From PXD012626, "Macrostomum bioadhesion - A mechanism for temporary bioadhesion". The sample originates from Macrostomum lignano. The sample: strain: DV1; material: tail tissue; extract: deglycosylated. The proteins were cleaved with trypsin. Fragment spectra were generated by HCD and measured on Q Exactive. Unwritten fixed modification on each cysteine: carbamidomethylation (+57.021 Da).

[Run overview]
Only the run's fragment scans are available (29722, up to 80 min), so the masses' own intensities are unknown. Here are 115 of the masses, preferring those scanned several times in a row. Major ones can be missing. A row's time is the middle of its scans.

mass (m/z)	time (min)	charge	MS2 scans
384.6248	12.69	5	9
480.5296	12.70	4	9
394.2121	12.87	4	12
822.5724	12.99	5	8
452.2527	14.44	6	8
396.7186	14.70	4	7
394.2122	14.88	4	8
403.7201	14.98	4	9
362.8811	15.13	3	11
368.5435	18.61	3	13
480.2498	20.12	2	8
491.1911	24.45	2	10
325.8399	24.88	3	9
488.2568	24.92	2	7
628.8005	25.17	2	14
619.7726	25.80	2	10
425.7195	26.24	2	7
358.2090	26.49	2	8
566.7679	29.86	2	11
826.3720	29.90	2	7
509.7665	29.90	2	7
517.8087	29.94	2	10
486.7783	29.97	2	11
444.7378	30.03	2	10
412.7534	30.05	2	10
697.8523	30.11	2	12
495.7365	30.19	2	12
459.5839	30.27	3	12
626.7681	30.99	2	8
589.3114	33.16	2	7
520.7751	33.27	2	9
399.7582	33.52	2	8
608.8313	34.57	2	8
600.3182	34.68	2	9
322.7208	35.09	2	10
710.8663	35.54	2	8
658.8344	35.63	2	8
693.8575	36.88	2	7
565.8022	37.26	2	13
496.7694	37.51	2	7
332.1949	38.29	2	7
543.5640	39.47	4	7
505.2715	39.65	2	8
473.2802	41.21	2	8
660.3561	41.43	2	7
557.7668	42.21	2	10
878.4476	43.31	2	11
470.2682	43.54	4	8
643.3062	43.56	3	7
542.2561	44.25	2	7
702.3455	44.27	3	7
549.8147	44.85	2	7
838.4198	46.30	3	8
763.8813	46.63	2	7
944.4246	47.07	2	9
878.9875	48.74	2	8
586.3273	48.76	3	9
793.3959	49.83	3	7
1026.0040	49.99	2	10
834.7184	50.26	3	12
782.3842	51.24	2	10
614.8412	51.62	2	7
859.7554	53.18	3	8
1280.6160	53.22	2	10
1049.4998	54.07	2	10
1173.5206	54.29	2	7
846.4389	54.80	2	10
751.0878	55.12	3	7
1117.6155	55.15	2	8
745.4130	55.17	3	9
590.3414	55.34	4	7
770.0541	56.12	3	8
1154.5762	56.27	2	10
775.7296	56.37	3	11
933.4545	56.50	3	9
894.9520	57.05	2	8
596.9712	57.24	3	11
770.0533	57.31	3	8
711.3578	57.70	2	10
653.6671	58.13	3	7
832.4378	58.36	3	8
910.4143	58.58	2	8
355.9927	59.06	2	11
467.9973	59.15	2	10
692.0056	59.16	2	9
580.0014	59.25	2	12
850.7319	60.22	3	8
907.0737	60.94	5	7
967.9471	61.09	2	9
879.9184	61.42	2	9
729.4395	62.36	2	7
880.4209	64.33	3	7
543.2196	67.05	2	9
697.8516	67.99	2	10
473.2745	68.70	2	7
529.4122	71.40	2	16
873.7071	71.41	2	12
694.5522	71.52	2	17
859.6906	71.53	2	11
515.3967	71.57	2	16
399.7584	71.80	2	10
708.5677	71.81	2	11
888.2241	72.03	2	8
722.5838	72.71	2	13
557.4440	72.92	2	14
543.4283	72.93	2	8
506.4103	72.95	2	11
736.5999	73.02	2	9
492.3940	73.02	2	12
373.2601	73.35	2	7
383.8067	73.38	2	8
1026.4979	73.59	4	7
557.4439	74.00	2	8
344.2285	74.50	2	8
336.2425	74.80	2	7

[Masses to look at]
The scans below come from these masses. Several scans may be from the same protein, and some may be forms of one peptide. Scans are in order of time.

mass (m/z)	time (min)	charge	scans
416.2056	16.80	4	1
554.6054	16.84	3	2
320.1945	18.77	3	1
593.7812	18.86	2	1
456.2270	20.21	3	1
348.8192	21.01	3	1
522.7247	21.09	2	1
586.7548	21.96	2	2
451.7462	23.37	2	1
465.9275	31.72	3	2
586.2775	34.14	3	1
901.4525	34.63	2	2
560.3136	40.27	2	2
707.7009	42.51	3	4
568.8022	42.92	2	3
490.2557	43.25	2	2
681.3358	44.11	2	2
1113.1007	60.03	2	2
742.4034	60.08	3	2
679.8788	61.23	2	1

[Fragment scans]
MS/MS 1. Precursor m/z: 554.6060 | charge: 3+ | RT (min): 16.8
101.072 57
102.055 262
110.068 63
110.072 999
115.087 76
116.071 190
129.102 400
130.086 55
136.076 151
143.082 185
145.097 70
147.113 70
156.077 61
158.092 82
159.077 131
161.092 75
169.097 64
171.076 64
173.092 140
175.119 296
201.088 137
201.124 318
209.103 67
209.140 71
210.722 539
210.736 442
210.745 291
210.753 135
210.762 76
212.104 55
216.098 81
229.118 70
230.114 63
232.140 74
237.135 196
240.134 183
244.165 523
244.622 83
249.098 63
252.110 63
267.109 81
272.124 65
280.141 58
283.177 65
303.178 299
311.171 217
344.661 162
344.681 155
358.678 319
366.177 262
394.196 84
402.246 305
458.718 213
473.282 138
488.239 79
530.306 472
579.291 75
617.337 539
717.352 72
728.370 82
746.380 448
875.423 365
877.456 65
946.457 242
Peak labels: 175.119 = y1+ +R | 232.140 = y2+ +G | 303.178 = y3+ +A | 402.246 = y4+ +V | 473.282 = y5+ +A | 530.306 = y6+ +G | 617.337 = y7+ +S | 746.380 = y8+ +E | 875.423 = y9+ +E | 946.457 = y10+ +A | 717.352 = y14++ | 229.118 = b2+ +VE | 366.177 = b3+ +H | 579.291 = b5+ +VN | 358.678 = b6++ +H | 394.196 = b7++ +A | 458.718 = b8++ +E | 158.092 = y1-NH3+ | 728.370 = y8-H2O+ | 201.124 = a2+ | 173.092 = internal AE-CO | 201.088 = internal AE | 209.103 = internal HA | 209.140 = internal HV-CO | 216.098 = internal SGA | 237.135 = internal HV | 249.098 = internal EH-H2O | 252.110 = internal NH | 267.109 = internal EH | 488.239 = internal HVNH | 102.055 = imm E | 110.072 = imm H
Call: VEHVNHAEESGAVAGR (0.99)
Protein: Pyr_redox_2 domain-containing protein (BOX15_Mlig024492g2, A0A267GKN1)

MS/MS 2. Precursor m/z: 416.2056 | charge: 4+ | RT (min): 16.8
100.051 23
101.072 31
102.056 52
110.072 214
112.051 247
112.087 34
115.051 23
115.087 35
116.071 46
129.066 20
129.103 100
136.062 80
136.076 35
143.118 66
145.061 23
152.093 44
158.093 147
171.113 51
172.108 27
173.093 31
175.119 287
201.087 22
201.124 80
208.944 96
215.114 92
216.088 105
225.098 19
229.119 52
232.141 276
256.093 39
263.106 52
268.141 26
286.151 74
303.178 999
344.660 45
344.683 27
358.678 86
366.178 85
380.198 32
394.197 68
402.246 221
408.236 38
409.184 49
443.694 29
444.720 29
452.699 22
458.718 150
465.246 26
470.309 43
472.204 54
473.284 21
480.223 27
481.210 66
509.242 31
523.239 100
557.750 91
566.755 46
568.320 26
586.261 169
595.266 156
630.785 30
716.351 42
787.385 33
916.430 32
Same neutral mass as scan 1, in a different charge state and at about the same time. Recurring here: that scan's b6++, b7++, b8++, y1+, y2+, y3+, y4+ and y5+.
Peak labels: 175.119 = y1+ +R | 232.141 = y2+ +G | 303.178 = y3+ +A | 152.093 = y3++ | 402.246 = y4+ +V | 473.284 = y5+ +A | 229.119 = b2+ +VE | 366.178 = b3+ +H | 465.246 = b4+ +V | 716.351 = b6+ +NH | 358.678 = b6++ | 787.385 = b7+ +A | 394.197 = b7++ | 916.430 = b8+ +E | 458.718 = b8++ | 523.239 = b9++ +E | 566.755 = b10++ +S | 595.266 = b11++ +G | 630.785 = b12++ +A | 158.093 = y1-NH3+ | 215.114 = y2-NH3+ | 286.151 = y3-NH3+ | 557.750 = b10-H2O++ | 586.261 = b11-H2O++ | 201.124 = a2+ | 101.072 = internal GA-CO | 129.066 = internal GA | 143.118 = internal AV-CO | 145.061 = internal SG | 171.113 = internal AV | 173.093 = internal AE-CO | 201.087 = internal AE | 480.223 = internal EHVN | 102.056 = imm E | 110.072 = imm H | 112.087 = imm R-NH3
Call: VEHVNHAEESGAVAGR (0.99)
Protein: Pyr_redox_2 domain-containing protein (BOX15_Mlig024492g2, A0A267GKN1)

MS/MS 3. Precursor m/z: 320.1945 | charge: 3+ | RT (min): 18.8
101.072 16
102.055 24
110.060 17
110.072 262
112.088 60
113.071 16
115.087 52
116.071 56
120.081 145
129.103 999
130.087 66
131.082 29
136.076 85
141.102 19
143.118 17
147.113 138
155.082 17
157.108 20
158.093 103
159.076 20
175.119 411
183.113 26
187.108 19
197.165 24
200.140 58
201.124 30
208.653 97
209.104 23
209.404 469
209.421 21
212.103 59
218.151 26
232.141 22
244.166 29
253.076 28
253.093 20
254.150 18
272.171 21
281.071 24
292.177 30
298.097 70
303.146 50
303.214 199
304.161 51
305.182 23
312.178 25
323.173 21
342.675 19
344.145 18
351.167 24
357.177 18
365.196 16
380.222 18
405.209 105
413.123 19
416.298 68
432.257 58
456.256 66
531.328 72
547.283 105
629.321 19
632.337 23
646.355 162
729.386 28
Peak labels: 175.119 = y1+ +R | 303.214 = y2+ +K | 416.298 = y3+ +L | 208.653 = y3++ | 531.328 = y4+ +D | 646.355 = y5+ +D | 380.222 = y6++ +L | 200.140 = b2+ +AK | 157.108 = y1-H2O+ | 158.093 = y1-NH3+ | 629.321 = y5-NH3+ | 183.113 = b2-NH3+ | 344.145 = internal LDD | 112.088 = imm R-NH3
Call: AKLDDLKR (0.98)
Protein: a variant or close relative of Sodium/potassium-transporting ATPase subunit alpha (BOX15_Mlig021528g1, A0A267GWX4)

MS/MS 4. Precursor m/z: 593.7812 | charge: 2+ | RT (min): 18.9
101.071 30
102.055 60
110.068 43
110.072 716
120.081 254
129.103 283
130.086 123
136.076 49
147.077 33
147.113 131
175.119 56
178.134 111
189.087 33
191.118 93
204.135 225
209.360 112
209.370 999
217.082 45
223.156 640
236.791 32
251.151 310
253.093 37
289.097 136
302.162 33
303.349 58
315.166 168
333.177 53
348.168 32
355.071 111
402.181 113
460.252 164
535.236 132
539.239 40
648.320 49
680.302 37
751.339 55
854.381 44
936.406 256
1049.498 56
Peak labels: 147.113 = y1+ +K | 204.135 = y2+ +G | 333.177 = y3+ +E | 535.236 = y5+ +SD | 648.320 = y6+ +I | 936.406 = y8+ +CQ | 1049.498 = y9+ +I | 251.151 = b2+ +HI | 539.239 = b4+ +CQ | 854.381 = b7+ +ISD | 129.103 = y1-H2O+ | 130.086 = y1-NH3+ | 315.166 = y3-H2O+ | 223.156 = a2+ | 289.097 = internal CQ | 402.181 = internal ICQ | 101.071 = imm Q | 102.055 = imm E | 110.072 = imm H
Call: HICQISDEGK (0.99)
Protein: Uncharacterized protein (BOX15_Mlig001816g5, A0A267E7V8)

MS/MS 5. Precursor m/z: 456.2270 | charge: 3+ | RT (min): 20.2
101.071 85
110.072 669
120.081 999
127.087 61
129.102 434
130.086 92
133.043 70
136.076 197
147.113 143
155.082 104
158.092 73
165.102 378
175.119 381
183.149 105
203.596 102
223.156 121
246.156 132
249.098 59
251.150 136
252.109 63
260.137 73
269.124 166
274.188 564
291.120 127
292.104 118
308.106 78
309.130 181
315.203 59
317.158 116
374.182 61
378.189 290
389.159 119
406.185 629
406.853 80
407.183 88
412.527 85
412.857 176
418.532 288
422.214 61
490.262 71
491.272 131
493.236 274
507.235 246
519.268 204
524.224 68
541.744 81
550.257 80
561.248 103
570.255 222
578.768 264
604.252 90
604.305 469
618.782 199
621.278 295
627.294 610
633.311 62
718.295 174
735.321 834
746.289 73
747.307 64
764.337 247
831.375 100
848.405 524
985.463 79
Peak labels: 175.119 = y1+ +R | 246.156 = y2+ +A | 406.185 = y3+ +C | 203.596 = y3++ | 507.235 = y4+ +T | 621.278 = y5+ +N | 735.321 = y6+ +N | 848.405 = y7+ +L | 985.463 = y8+ +H | 493.236 = y8++ | 550.257 = y9++ +N | 578.768 = y10++ +G | 627.294 = y11++ +P | 418.532 = y11+++ | 519.268 = b5+ | 260.137 = b5++ | 158.092 = y1-NH3+ | 389.159 = y3-NH3+ | 604.252 = y5-NH3+ | 718.295 = y6-NH3+ | 831.375 = y7-NH3+ | 541.744 = y9-NH3++ | 570.255 = y10-NH3++ | 618.782 = y11-NH3++ | 422.214 = b8-NH3++ | 183.149 = a2+ | 491.272 = a5+ | 127.087 = internal PG-CO | 155.082 = internal PG | 223.156 = internal HL-CO | 251.150 = internal HL | 252.109 = internal NH | 269.124 = internal PGN | 309.130 = internal GNH | 633.311 = internal PGNHLN | 110.072 = imm H | 133.043 = imm C(cam)
Call: LPGNHLNNTCAR (0.99)
Protein: Cilia- and flagella-associated protein 126 (A0A1I8INY0)

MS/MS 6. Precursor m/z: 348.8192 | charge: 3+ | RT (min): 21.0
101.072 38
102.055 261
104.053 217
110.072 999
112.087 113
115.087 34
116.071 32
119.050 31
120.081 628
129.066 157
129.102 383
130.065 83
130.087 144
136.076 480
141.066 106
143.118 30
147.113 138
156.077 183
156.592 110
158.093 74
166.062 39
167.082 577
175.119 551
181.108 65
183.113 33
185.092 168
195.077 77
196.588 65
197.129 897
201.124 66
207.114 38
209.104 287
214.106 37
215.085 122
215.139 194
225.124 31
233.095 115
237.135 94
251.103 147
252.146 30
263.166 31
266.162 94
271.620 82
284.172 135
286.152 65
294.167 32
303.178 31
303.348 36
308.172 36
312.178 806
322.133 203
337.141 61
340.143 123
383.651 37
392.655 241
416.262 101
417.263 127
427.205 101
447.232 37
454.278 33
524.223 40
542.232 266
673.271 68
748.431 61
Peak labels: 175.119 = y1+ +R | 312.178 = y2+ +H | 156.592 = y2++ | 427.205 = y3+ +D | 214.106 = y3++ | 542.232 = y4+ +D | 271.620 = y4++ | 673.271 = y5+ +M | 337.141 = y5++ | 158.093 = y1-NH3+ | 294.167 = y2-H2O+ | 524.223 = y4-H2O+ | 392.655 = y6-H2O++ | 225.124 = b2-H2O+ | 102.055 = a1+ | 215.139 = a2+ | 104.053 = imm M | 110.072 = imm H | 112.087 = imm R-NH3
Call: ELEMDDHR (0.99)
Protein: a variant or close relative of Sodium/potassium-transporting ATPase subunit alpha (BOX15_Mlig021528g1, A0A267GWX4)

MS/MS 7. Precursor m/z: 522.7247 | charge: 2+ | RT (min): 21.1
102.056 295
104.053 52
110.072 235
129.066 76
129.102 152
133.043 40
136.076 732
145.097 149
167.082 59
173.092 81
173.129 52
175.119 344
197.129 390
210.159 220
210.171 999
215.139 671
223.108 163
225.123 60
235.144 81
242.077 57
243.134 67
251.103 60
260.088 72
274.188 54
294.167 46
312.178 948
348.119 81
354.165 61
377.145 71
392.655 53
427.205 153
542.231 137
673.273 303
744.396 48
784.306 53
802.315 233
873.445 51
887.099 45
The same neutral mass as scan 6, at another charge and at about the same time. The peaks in common include scan 6's y1+, y2+, y3+, y4+ and y5+.
Peak labels: 175.119 = y1+ +R | 312.178 = y2+ +H | 427.205 = y3+ +D | 542.231 = y4+ +D | 673.273 = y5+ +M | 802.315 = y6+ +E | 243.134 = b2+ +EL | 294.167 = y2-H2O+ | 784.306 = y6-H2O+ | 392.655 = y6-H2O++ | 225.123 = b2-H2O+ | 354.165 = b3-H2O+ | 102.056 = a1+ | 215.139 = a2+ | 104.053 = imm M | 110.072 = imm H
Call: ELEMDDHR (0.99)
Protein: a variant or close relative of Sodium/potassium-transporting ATPase subunit alpha (BOX15_Mlig021528g1, A0A267GWX4)

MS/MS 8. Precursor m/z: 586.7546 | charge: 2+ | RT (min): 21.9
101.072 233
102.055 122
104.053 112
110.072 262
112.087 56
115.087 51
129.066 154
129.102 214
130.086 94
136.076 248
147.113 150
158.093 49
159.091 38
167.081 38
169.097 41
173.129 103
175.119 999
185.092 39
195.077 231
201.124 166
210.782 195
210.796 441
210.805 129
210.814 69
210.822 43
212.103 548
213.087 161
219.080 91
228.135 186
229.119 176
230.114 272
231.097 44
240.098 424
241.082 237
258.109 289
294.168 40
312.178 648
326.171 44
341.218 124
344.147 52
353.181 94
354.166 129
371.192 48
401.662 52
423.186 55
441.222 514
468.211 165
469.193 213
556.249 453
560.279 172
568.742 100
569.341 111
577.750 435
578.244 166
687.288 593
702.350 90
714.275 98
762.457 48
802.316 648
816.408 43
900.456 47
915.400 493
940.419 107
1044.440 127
Peak labels: 175.119 = y1+ +R | 312.178 = y2+ +H | 441.222 = y3+ +E | 556.249 = y4+ +D | 687.288 = y5+ +M | 344.147 = y5++ | 802.316 = y6+ +D | 401.662 = y6++ | 915.400 = y7+ +L | 1044.440 = y8+ +E | 258.109 = b2+ +QE | 371.192 = b3+ +L | 158.093 = y1-NH3+ | 294.168 = y2-H2O+ | 240.098 = b2-H2O+ | 241.082 = b2-NH3+ | 353.181 = b3-H2O+ | 354.166 = b3-NH3+ | 468.211 = b4-H2O+ | 469.193 = b4-NH3+ | 714.275 = b6-H2O+ | 101.072 = a1+ | 230.114 = a2+ | 577.750 = parent-H2O++ | 578.244 = parent-NH3++ | 201.124 = internal LD-CO | 229.119 = internal LD | 102.055 = imm E | 104.053 = imm M | 110.072 = imm H | 112.087 = imm R-NH3
Call: QELDMDEHR (0.99)
Protein: Sodium/potassium-transporting ATPase subunit alpha (BOX15_Mlig021528g1, A0A267GWX4)

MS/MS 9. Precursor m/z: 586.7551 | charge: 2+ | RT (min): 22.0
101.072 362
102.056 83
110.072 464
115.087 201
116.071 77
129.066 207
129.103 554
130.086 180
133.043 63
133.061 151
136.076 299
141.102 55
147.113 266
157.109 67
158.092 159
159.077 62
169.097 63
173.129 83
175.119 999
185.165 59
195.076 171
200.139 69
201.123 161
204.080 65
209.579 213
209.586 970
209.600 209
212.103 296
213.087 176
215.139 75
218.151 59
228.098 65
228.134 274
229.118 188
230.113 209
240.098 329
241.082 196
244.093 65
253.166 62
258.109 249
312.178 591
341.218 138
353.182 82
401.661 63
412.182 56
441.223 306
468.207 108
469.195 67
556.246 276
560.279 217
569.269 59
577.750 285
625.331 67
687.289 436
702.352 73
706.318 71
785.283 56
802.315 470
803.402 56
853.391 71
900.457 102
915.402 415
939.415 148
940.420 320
The same precursor as scan 8 and at about the same time. The peaks in common include that scan's y1+, y2+, y3+, y4+, y5+, y6+, y6++ and y7+.
Peak labels: 175.119 = y1+ +R | 312.178 = y2+ +H | 441.223 = y3+ +E | 556.246 = y4+ +D | 687.289 = y5+ +M | 802.315 = y6+ +D | 401.661 = y6++ | 915.402 = y7+ +L | 258.109 = b2+ +QE | 157.109 = y1-H2O+ | 158.092 = y1-NH3+ | 785.283 = y6-NH3+ | 240.098 = b2-H2O+ | 241.082 = b2-NH3+ | 353.182 = b3-H2O+ | 468.207 = b4-H2O+ | 469.195 = b4-NH3+ | 101.072 = a1+ | 230.113 = a2+ | 577.750 = parent-H2O++ | 201.123 = internal LD-CO | 229.118 = internal LD | 102.056 = imm E | 110.072 = imm H
Call: QELDMDEHR (0.99)
Protein: Sodium/potassium-transporting ATPase subunit alpha (BOX15_Mlig021528g1, A0A267GWX4)

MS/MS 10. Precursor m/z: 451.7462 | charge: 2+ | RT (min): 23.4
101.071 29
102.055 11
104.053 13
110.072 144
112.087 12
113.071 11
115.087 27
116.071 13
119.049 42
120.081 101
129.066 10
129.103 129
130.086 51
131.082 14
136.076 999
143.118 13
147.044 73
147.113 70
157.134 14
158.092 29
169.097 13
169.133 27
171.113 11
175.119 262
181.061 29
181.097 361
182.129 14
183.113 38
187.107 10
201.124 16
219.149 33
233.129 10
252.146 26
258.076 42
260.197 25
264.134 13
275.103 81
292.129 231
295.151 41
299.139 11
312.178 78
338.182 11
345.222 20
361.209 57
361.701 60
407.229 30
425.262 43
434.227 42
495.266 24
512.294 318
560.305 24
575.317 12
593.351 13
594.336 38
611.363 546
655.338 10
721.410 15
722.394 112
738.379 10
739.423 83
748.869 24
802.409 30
Peak labels: 175.119 = y1+ +R | 312.178 = y2+ +H | 425.262 = y3+ +I | 512.294 = y4+ +S | 611.363 = y5+ +V | 739.423 = y6+ +Q | 292.129 = b2+ +YQ | 158.092 = y1-NH3+ | 295.151 = y2-NH3+ | 495.266 = y4-NH3+ | 593.351 = y5-H2O+ | 594.336 = y5-NH3+ | 721.410 = y6-H2O+ | 722.394 = y6-NH3+ | 361.209 = y6-H2O++ | 361.701 = y6-NH3++ | 275.103 = b2-NH3+ | 264.134 = a2+ | 169.097 = internal VS-H2O | 183.113 = internal SI-H2O | 187.107 = internal VS | 201.124 = internal SI | 338.182 = internal SIH | 101.071 = imm Q | 110.072 = imm H | 112.087 = imm R-NH3 | 136.076 = imm Y
Call: YQVSIHR (0.99)
Protein: a variant or close relative of Sodium/potassium-transporting ATPase subunit alpha (BOX15_Mlig021528g1, A0A267GWX4)

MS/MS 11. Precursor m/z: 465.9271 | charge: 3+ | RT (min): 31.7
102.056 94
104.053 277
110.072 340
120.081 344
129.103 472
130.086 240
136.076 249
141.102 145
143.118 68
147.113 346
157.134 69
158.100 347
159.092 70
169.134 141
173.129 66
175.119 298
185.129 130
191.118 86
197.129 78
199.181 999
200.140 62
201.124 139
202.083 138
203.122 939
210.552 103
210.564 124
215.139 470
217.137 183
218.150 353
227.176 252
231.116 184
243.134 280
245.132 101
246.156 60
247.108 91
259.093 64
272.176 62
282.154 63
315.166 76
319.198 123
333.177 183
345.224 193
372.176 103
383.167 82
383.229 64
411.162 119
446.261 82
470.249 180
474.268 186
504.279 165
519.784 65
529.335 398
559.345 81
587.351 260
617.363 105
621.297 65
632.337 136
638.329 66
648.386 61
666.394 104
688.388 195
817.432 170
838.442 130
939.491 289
Peak labels: 147.113 = y1+ +K | 218.150 = y2+ +A | 319.198 = y3+ +T | 529.335 = y5+ +PI | 666.394 = y6+ +H | 838.442 = y8+ +GD | 939.491 = y9+ +T | 470.249 = y9++ | 519.784 = y10++ +V | 227.176 = b2+ +II | 129.103 = y1-H2O+ | 130.086 = y1-NH3+ | 200.140 = y2-H2O+ | 201.124 = y2-NH3+ | 648.386 = y6-H2O+ | 199.181 = a2+ | 383.229 = internal PITA | 411.162 = internal TGDH | 104.053 = imm M | 110.072 = imm H
Call: IIMVTGDHPITAK (0.99)
Protein: a variant or close relative of Sodium/potassium-transporting ATPase subunit alpha (BOX15_Mlig021528g1, A0A267GWX4)

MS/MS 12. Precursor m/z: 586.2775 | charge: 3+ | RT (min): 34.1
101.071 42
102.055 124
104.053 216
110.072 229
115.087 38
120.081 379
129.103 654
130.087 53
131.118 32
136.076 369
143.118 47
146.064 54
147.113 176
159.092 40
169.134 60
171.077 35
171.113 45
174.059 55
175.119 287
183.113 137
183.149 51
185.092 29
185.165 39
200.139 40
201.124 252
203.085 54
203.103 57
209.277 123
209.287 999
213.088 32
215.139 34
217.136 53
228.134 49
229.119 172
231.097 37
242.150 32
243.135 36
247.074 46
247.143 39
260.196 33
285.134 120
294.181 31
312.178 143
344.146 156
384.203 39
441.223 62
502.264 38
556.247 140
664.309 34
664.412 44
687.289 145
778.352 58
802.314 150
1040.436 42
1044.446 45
Compared with scan 9, the neutral mass is about 584.32 Da heavier. Recurring here: that scan's y1+, y2+, y3+, y4+, y5+ and y6+.
Peak labels: 175.119 = y1+ +R | 312.178 = y2+ +H | 441.223 = y3+ +E | 556.247 = y4+ +D | 687.289 = y5+ +M | 802.314 = y6+ +D | 1044.446 = y8+ +EL | 229.119 = b2+ +LD | 344.146 = b3+ +D | 201.124 = a2+ | 101.071 = imm Q | 102.055 = imm E | 104.053 = imm M | 110.072 = imm H
Call: LDDLKQELDMDEHR (0.99)
Protein: Sodium/potassium-transporting ATPase subunit alpha (BOX15_Mlig021528g1, A0A267GWX4)

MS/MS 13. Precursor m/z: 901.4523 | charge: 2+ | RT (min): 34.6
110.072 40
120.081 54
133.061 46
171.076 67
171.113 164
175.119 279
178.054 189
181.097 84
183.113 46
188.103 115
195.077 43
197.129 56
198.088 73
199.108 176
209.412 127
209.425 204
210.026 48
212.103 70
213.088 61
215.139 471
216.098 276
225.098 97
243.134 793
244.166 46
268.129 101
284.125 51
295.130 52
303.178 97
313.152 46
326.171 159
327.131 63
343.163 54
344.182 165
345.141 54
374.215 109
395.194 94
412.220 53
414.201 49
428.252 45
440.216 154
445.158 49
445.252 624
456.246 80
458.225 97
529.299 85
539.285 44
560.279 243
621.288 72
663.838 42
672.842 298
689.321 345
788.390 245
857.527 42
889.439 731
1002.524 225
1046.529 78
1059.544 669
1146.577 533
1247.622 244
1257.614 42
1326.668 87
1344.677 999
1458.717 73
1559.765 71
Peak labels: 175.119 = y1+ +R | 303.178 = y2+ +Q | 374.215 = y3+ +A | 445.252 = y4+ +A | 560.279 = y5+ +D | 689.321 = y6+ +E | 788.390 = y7+ +V | 889.439 = y8+ +T | 1002.524 = y9+ +L | 1059.544 = y10+ +G | 1146.577 = y11+ +S | 1247.622 = y12+ +T | 1344.677 = y13+ +P | 672.842 = y13++ | 1458.717 = y14+ +N | 1559.765 = y15+ +T | 243.134 = b2+ +LE | 344.182 = b3+ +T | 458.225 = b4+ +N | 1326.668 = y13-H2O+ | 663.838 = y13-H2O++ | 326.171 = b3-H2O+ | 440.216 = b4-H2O+ | 215.139 = a2+ | 171.113 = internal GL | 181.097 = internal PT-H2O | 188.103 = internal TN-CO | 198.088 = internal TN-H2O | 199.108 = internal PT | 212.103 = internal NP | 216.098 = internal TN | 313.152 = internal TNP | 327.131 = internal ETN-H2O | 343.163 = internal PTSG | 345.141 = internal ETN | 414.201 = internal TNPT | 456.246 = internal PTSGL
Call: LETNPTSGLTVEDAAQR (0.99)
Protein: Sodium/potassium-transporting ATPase subunit alpha (BOX15_Mlig021528g1, A0A267GWX4)

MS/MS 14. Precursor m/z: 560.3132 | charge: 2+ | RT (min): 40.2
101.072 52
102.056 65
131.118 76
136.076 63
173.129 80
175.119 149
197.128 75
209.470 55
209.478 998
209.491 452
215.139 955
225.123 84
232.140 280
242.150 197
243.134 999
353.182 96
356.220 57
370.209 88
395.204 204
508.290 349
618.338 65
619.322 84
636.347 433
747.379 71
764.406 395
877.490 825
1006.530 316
Peak labels: 175.119 = y1+ +R | 232.140 = y2+ +G | 395.204 = y3+ +Y | 508.290 = y4+ +L | 636.347 = y5+ +Q | 764.406 = y6+ +Q | 877.490 = y7+ +L | 1006.530 = y8+ +E | 243.134 = b2+ +IE | 356.220 = b3+ +L | 619.322 = y5-NH3+ | 747.379 = y6-NH3+ | 225.123 = b2-H2O+ | 215.139 = a2+ | 242.150 = internal LQ | 370.209 = internal LQQ | 101.072 = imm Q | 102.056 = imm E | 136.076 = imm Y
Call: IELQQLYGR (0.99)
Protein: a variant or close relative of Sodium/potassium-transporting ATPase subunit alpha (BOX15_Mlig021528g1, A0A267GWX4)

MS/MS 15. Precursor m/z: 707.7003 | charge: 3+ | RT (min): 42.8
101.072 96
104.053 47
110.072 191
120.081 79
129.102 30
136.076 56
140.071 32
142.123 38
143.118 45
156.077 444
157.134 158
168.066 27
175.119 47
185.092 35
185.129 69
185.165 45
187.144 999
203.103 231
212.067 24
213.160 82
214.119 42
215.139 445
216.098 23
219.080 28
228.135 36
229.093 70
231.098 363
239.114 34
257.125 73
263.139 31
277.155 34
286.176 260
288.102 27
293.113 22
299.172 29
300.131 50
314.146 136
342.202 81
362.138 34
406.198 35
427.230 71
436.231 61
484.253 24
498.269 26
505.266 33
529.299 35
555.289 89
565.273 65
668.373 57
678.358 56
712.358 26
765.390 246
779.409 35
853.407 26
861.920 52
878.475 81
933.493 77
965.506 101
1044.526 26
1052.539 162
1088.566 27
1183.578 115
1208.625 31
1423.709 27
Peak labels: none made
Call: unknown

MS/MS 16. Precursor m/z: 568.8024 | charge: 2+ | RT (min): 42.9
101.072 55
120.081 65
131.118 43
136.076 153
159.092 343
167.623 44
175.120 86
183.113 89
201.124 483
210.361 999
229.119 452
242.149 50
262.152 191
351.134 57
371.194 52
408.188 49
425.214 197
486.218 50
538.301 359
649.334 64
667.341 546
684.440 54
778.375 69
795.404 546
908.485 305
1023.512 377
Peak labels: 175.120 = y1+ +R | 262.152 = y2+ +S | 425.214 = y3+ +Y | 538.301 = y4+ +L | 667.341 = y5+ +E | 795.404 = y6+ +Q | 908.485 = y7+ +I | 1023.512 = y8+ +D | 229.119 = b2+ +ID | 408.188 = y3-NH3+ | 649.334 = y5-H2O+ | 778.375 = y6-NH3+ | 201.124 = a2+ | 242.149 = internal IQ | 371.194 = internal IQE | 486.218 = internal DIQE | 101.072 = imm Q | 136.076 = imm Y
Call: IDIQELYSR (0.99)
Protein: Sodium/potassium-transporting ATPase subunit alpha (BOX15_Mlig021528g1, A0A267GWX4)

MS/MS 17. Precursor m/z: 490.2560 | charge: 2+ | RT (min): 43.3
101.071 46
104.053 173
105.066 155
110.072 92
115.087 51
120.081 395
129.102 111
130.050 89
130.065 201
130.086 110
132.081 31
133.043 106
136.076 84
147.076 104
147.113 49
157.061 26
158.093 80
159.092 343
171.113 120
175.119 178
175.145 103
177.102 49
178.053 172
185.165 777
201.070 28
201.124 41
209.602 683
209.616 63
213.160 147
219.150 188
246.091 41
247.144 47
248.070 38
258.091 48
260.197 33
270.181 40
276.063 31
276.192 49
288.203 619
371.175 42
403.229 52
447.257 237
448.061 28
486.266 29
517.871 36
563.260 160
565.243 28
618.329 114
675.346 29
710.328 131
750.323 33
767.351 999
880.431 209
Peak labels: 175.119 = y1+ +R | 288.203 = y2+ +L | 403.229 = y3+ +D | 563.260 = y4+ +C | 710.328 = y5+ +F | 767.351 = y6+ +G | 880.431 = y7+ +L | 213.160 = b2+ +VL | 270.181 = b3+ +G | 158.093 = y1-NH3+ | 750.323 = y6-NH3+ | 185.165 = a2+ | 171.113 = internal LG | 248.070 = internal CD-CO | 276.063 = internal CD | 120.081 = imm F | 133.043 = imm C(cam)
Call: VLGFCDLR (0.99)
Protein: a variant or close relative of Sodium/potassium-transporting ATPase subunit alpha (BOX15_Mlig021528g1, A0A267GWX4)

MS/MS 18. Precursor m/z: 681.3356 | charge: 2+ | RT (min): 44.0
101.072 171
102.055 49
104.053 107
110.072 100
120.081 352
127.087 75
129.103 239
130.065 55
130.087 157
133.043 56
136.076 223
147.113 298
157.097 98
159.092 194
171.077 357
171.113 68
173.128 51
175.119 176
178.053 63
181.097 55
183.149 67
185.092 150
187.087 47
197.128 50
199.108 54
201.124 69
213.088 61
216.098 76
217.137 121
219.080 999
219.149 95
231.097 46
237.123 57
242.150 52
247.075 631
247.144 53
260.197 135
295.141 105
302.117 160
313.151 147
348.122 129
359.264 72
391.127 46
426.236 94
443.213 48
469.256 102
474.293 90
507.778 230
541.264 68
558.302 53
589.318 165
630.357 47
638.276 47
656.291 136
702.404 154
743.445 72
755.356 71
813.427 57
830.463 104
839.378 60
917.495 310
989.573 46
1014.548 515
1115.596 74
Peak labels: 147.113 = y1+ +K | 260.197 = y2+ +L | 359.264 = y3+ +V | 474.293 = y4+ +D | 589.318 = y5+ +D | 702.404 = y6+ +I | 830.463 = y7+ +Q | 917.495 = y8+ +S | 1014.548 = y9+ +P | 507.778 = y9++ | 1115.596 = y10+ +T | 558.302 = y10++ | 247.075 = b2+ +DM | 348.122 = b3+ +T | 129.103 = y1-H2O+ | 130.087 = y1-NH3+ | 219.080 = a2+ | 157.097 = internal PS-CO | 171.113 = internal TP-CO | 181.097 = internal TP-H2O | 185.092 = internal PS | 199.108 = internal TP | 216.098 = internal SQ | 242.150 = internal QI | 295.141 = internal PSQ-H2O | 313.151 = internal PSQ | 426.236 = internal PSQI | 443.213 = internal IDDV | 541.264 = internal PSQID | 656.291 = internal PSQIDD | 101.072 = imm Q | 104.053 = imm M
Call: DMTPSQIDDVLK (0.99)
Protein: a variant or close relative of Sodium/potassium-transporting ATPase subunit alpha (BOX15_Mlig021528g1, A0A267GWX4)

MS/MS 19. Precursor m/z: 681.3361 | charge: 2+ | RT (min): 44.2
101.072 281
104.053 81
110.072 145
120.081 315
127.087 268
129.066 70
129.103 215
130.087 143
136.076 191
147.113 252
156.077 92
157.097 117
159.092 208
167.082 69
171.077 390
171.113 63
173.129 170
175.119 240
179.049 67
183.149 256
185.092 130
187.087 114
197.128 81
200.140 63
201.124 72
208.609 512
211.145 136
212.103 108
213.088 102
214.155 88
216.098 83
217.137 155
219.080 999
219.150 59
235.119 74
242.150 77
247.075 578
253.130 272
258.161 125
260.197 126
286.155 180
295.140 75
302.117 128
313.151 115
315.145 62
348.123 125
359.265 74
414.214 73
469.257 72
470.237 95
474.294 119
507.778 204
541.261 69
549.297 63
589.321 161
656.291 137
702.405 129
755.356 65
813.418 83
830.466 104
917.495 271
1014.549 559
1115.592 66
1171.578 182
The same precursor as scan 18 and at about the same time. Recurring here: that scan's y4+, y5+, y6+, y7+, y8+, y9+, y9++ and y10+.
Peak labels: 147.113 = y1+ +K | 260.197 = y2+ +L | 359.265 = y3+ +V | 474.294 = y4+ +D | 589.321 = y5+ +D | 702.405 = y6+ +I | 830.466 = y7+ +Q | 917.495 = y8+ +S | 1014.549 = y9+ +P | 507.778 = y9++ | 1115.592 = y10+ +T | 247.075 = b2+ +DM | 348.123 = b3+ +T | 129.103 = y1-H2O+ | 130.087 = y1-NH3+ | 549.297 = y10-H2O++ | 219.080 = a2+ | 295.140 = internal PSQ-H2O | 313.151 = internal PSQ | 541.261 = internal PSQID | 656.291 = internal PSQIDD | 101.072 = imm Q | 104.053 = imm M
Call: DMTPSQIDDVLK (0.99)
Protein: a variant or close relative of Sodium/potassium-transporting ATPase subunit alpha (BOX15_Mlig021528g1, A0A267GWX4)

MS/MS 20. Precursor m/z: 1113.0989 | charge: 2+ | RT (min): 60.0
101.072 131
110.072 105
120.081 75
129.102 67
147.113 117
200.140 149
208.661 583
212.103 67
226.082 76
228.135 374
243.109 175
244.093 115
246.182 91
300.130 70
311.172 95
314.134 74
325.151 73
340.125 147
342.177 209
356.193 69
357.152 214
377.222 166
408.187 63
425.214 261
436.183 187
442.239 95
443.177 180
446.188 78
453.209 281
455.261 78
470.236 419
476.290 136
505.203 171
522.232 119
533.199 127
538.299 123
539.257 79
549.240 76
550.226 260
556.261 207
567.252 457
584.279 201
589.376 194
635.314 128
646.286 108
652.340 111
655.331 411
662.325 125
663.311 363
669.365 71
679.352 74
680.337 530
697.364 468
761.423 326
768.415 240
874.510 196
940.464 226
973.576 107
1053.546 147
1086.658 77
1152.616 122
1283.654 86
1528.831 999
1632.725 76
Peak labels: 147.113 = y1+ +K | 246.182 = y2+ +V | 377.222 = y3+ +M | 476.290 = y4+ +V | 589.376 = y5+ +I | 761.423 = y7+ +GD | 874.510 = y8+ +I | 973.576 = y9+ +V | 1086.658 = y10+ +L | 1528.831 = y14+ | 243.109 = b3+ +GGQ | 357.152 = b4+ +N | 470.236 = b5+ +L | 584.279 = b6+ +N | 697.364 = b7+ +I | 129.102 = y1-H2O+ | 226.082 = b3-NH3+ | 340.125 = b4-NH3+ | 453.209 = b5-NH3+ | 567.252 = b6-NH3+ | 679.352 = b7-H2O+ | 680.337 = b7-NH3+ | 442.239 = a5+ | 669.365 = a7+ | 200.140 = internal NL-CO | 228.135 = internal NL | 300.130 = internal GQN | 314.134 = internal PSE | 342.177 = internal NLN | 356.193 = internal QNL | 443.177 = internal PSEE | 455.261 = internal NLNI | 556.261 = internal PSEEL | 655.331 = internal PSEELV | 101.072 = imm Q
Call: GGQNLNIPSEELVIGDIVMVK (0.99)
Protein: a variant or close relative of Sodium/potassium-transporting ATPase subunit alpha (BOX15_Mlig021528g1, A0A267GWX4)

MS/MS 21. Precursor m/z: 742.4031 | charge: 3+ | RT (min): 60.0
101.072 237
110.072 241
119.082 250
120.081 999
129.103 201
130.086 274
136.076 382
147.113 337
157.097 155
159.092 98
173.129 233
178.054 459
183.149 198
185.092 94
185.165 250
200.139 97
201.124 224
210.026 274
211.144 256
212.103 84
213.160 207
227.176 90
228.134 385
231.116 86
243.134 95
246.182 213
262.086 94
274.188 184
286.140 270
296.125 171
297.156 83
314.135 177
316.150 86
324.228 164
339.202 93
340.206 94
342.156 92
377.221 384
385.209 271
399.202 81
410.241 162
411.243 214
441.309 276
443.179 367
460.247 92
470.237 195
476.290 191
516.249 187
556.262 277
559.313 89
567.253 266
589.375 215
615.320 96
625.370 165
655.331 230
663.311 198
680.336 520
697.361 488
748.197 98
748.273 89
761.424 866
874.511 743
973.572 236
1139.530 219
Same neutral mass as scan 20, in a different charge state and at about the same time. Shared peaks include scan 20's y1+, y2+, y3+, y4+, y5+, y7+, y8+ and y9+.
Peak labels: 147.113 = y1+ +K | 246.182 = y2+ +V | 377.221 = y3+ +M | 476.290 = y4+ +V | 589.375 = y5+ +I | 761.424 = y7+ +GD | 874.511 = y8+ +I | 973.572 = y9+ +V | 470.237 = b5+ | 697.361 = b7+ +NI | 1139.530 = b11+ | 129.103 = y1-H2O+ | 130.086 = y1-NH3+ | 567.253 = b6-NH3+ | 680.336 = b7-NH3+ | 286.140 = internal IGD | 296.125 = internal PSE-H2O | 314.135 = internal PSE | 385.209 = internal VIGD | 443.179 = internal PSEE | 556.262 = internal PSEEL | 655.331 = internal PSEELV | 101.072 = imm Q
Call: GGQNLNIPSEELVIGDIVMVK (0.99)
Protein: a variant or close relative of Sodium/potassium-transporting ATPase subunit alpha (BOX15_Mlig021528g1, A0A267GWX4)

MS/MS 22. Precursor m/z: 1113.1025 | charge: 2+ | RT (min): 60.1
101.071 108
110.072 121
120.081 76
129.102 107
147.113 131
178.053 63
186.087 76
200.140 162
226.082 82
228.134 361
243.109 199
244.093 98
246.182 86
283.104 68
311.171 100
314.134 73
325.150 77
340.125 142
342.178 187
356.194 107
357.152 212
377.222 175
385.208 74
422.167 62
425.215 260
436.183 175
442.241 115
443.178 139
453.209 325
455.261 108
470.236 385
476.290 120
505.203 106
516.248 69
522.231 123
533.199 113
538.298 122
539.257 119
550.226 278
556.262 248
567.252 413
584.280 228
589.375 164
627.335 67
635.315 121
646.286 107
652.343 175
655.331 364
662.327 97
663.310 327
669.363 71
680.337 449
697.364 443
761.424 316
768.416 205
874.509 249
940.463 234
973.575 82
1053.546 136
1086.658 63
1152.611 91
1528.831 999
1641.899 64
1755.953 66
Same neutral mass as scan 21, in a different charge state and at about the same time. Recurring here: scan 21's y1+, y2+, y3+, y4+, y5+, y7+, y8+ and y9+.
Peak labels: 147.113 = y1+ +K | 246.182 = y2+ +V | 377.222 = y3+ +M | 476.290 = y4+ +V | 589.375 = y5+ +I | 761.424 = y7+ +GD | 874.509 = y8+ +I | 973.575 = y9+ +V | 1086.658 = y10+ +L | 1528.831 = y14+ | 1755.953 = y16+ +NI | 243.109 = b3+ +GGQ | 357.152 = b4+ +N | 470.236 = b5+ +L | 584.280 = b6+ +N | 697.364 = b7+ +I | 129.102 = y1-H2O+ | 226.082 = b3-NH3+ | 340.125 = b4-NH3+ | 453.209 = b5-NH3+ | 567.252 = b6-NH3+ | 680.337 = b7-NH3+ | 442.241 = a5+ | 186.087 = internal GQ | 200.140 = internal NL-CO | 228.134 = internal NL | 314.134 = internal PSE | 342.178 = internal NLN | 356.194 = internal QNL | 385.208 = internal VIGD | 443.178 = internal PSEE | 455.261 = internal NLNI | 556.262 = internal PSEEL | 655.331 = internal PSEELV | 101.071 = imm Q
Call: GGQNLNIPSEELVIGDIVMVK (0.99)
Protein: a variant or close relative of Sodium/potassium-transporting ATPase subunit alpha (BOX15_Mlig021528g1, A0A267GWX4)

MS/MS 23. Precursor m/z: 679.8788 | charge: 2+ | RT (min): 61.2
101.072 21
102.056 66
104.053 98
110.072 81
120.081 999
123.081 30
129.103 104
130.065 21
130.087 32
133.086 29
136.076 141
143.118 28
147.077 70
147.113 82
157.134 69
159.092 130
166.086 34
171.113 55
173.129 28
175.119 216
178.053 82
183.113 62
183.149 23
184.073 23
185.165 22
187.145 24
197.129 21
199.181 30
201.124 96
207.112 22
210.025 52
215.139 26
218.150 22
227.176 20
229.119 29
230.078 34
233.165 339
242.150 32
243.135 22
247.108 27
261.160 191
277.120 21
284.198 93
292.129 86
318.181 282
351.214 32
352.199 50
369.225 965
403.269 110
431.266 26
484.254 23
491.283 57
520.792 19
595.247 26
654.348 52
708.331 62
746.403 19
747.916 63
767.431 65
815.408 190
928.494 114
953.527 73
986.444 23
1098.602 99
Peak labels: 175.119 = y1+ +R | 369.225 = y3+ +PP | 484.254 = y4+ +D | 815.408 = y7+ +SMI | 928.494 = y8+ +I | 1098.602 = y10+ +GL | 261.160 = b2+ +FL | 318.181 = b3+ +G | 431.266 = b4+ +L | 351.214 = y3-H2O+ | 352.199 = y3-NH3+ | 233.165 = a2+ | 403.269 = a4+ | 143.118 = internal LG-CO | 171.113 = internal LG | 173.129 = internal IS-CO | 183.113 = internal IS-H2O | 199.181 = internal LI-CO | 201.124 = internal IS | 227.176 = internal LI | 229.119 = internal ID | 284.198 = internal LGL | 104.053 = imm M | 120.081 = imm F
Call: FLGLISMIDPPR (0.99)
Protein: a variant or close relative of Sodium/potassium-transporting ATPase subunit alpha (BOX15_Mlig021528g1, A0A267GWX4)

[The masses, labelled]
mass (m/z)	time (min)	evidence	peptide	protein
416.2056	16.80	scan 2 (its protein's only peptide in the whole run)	VEHVNHAEESGAVAGR	Pyr_redox_2 domain-containing protein (A0A267GKN1) (rests on one peptide)
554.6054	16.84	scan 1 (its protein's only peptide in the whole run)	VEHVNHAEESGAVAGR	Pyr_redox_2 domain-containing protein (A0A267GKN1) (rests on one peptide)
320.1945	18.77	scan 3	AKLDDLKR	a variant or close relative of Sodium/potassium-transporting ATPase subunit alpha (A0A267GWX4)
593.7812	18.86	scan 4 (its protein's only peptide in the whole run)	HICQISDEGK	Uncharacterized protein (A0A267E7V8) (rests on one peptide)
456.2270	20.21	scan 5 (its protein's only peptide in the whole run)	LPGNHLNNTCAR	Cilia- and flagella-associated protein 126 (A0A1I8INY0) (rests on one peptide)
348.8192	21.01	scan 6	ELEMDDHR	a variant or close relative of Sodium/potassium-transporting ATPase subunit alpha (A0A267GWX4)
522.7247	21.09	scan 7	ELEMDDHR	a variant or close relative of Sodium/potassium-transporting ATPase subunit alpha (A0A267GWX4)
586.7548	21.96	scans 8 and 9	QELDMDEHR	Sodium/potassium-transporting ATPase subunit alpha (A0A267GWX4)
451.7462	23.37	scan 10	YQVSIHR	a variant or close relative of Sodium/potassium-transporting ATPase subunit alpha (A0A267GWX4)
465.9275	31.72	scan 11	IIMVTGDHPITAK	a variant or close relative of Sodium/potassium-transporting ATPase subunit alpha (A0A267GWX4)
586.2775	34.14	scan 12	LDDLKQELDMDEHR	Sodium/potassium-transporting ATPase subunit alpha (A0A267GWX4)
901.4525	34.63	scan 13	LETNPTSGLTVEDAAQR	Sodium/potassium-transporting ATPase subunit alpha (A0A267GWX4)
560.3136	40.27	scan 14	IELQQLYGR	a variant or close relative of Sodium/potassium-transporting ATPase subunit alpha (A0A267GWX4)
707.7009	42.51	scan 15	unknown	-
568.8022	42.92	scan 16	IDIQELYSR	Sodium/potassium-transporting ATPase subunit alpha (A0A267GWX4)
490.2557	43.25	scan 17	VLGFCDLR	a variant or close relative of Sodium/potassium-transporting ATPase subunit alpha (A0A267GWX4)
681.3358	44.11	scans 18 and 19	DMTPSQIDDVLK	a variant or close relative of Sodium/potassium-transporting ATPase subunit alpha (A0A267GWX4)
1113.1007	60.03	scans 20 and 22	GGQNLNIPSEELVIGDIVMVK	a variant or close relative of Sodium/potassium-transporting ATPase subunit alpha (A0A267GWX4)
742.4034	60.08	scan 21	GGQNLNIPSEELVIGDIVMVK	a variant or close relative of Sodium/potassium-transporting ATPase subunit alpha (A0A267GWX4)
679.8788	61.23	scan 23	FLGLISMIDPPR	a variant or close relative of Sodium/potassium-transporting ATPase subunit alpha (A0A267GWX4)

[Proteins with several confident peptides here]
- Scans 3, 6, 7, 8, 9, 10, 11, 12, 13, 14, 16, 17, 18, 19, 20, 21, 22 and 23: 13 peptides of Sodium/potassium-transporting ATPase subunit alpha (BOX15_Mlig021528g1, A0A267GWX4) or of its close relatives.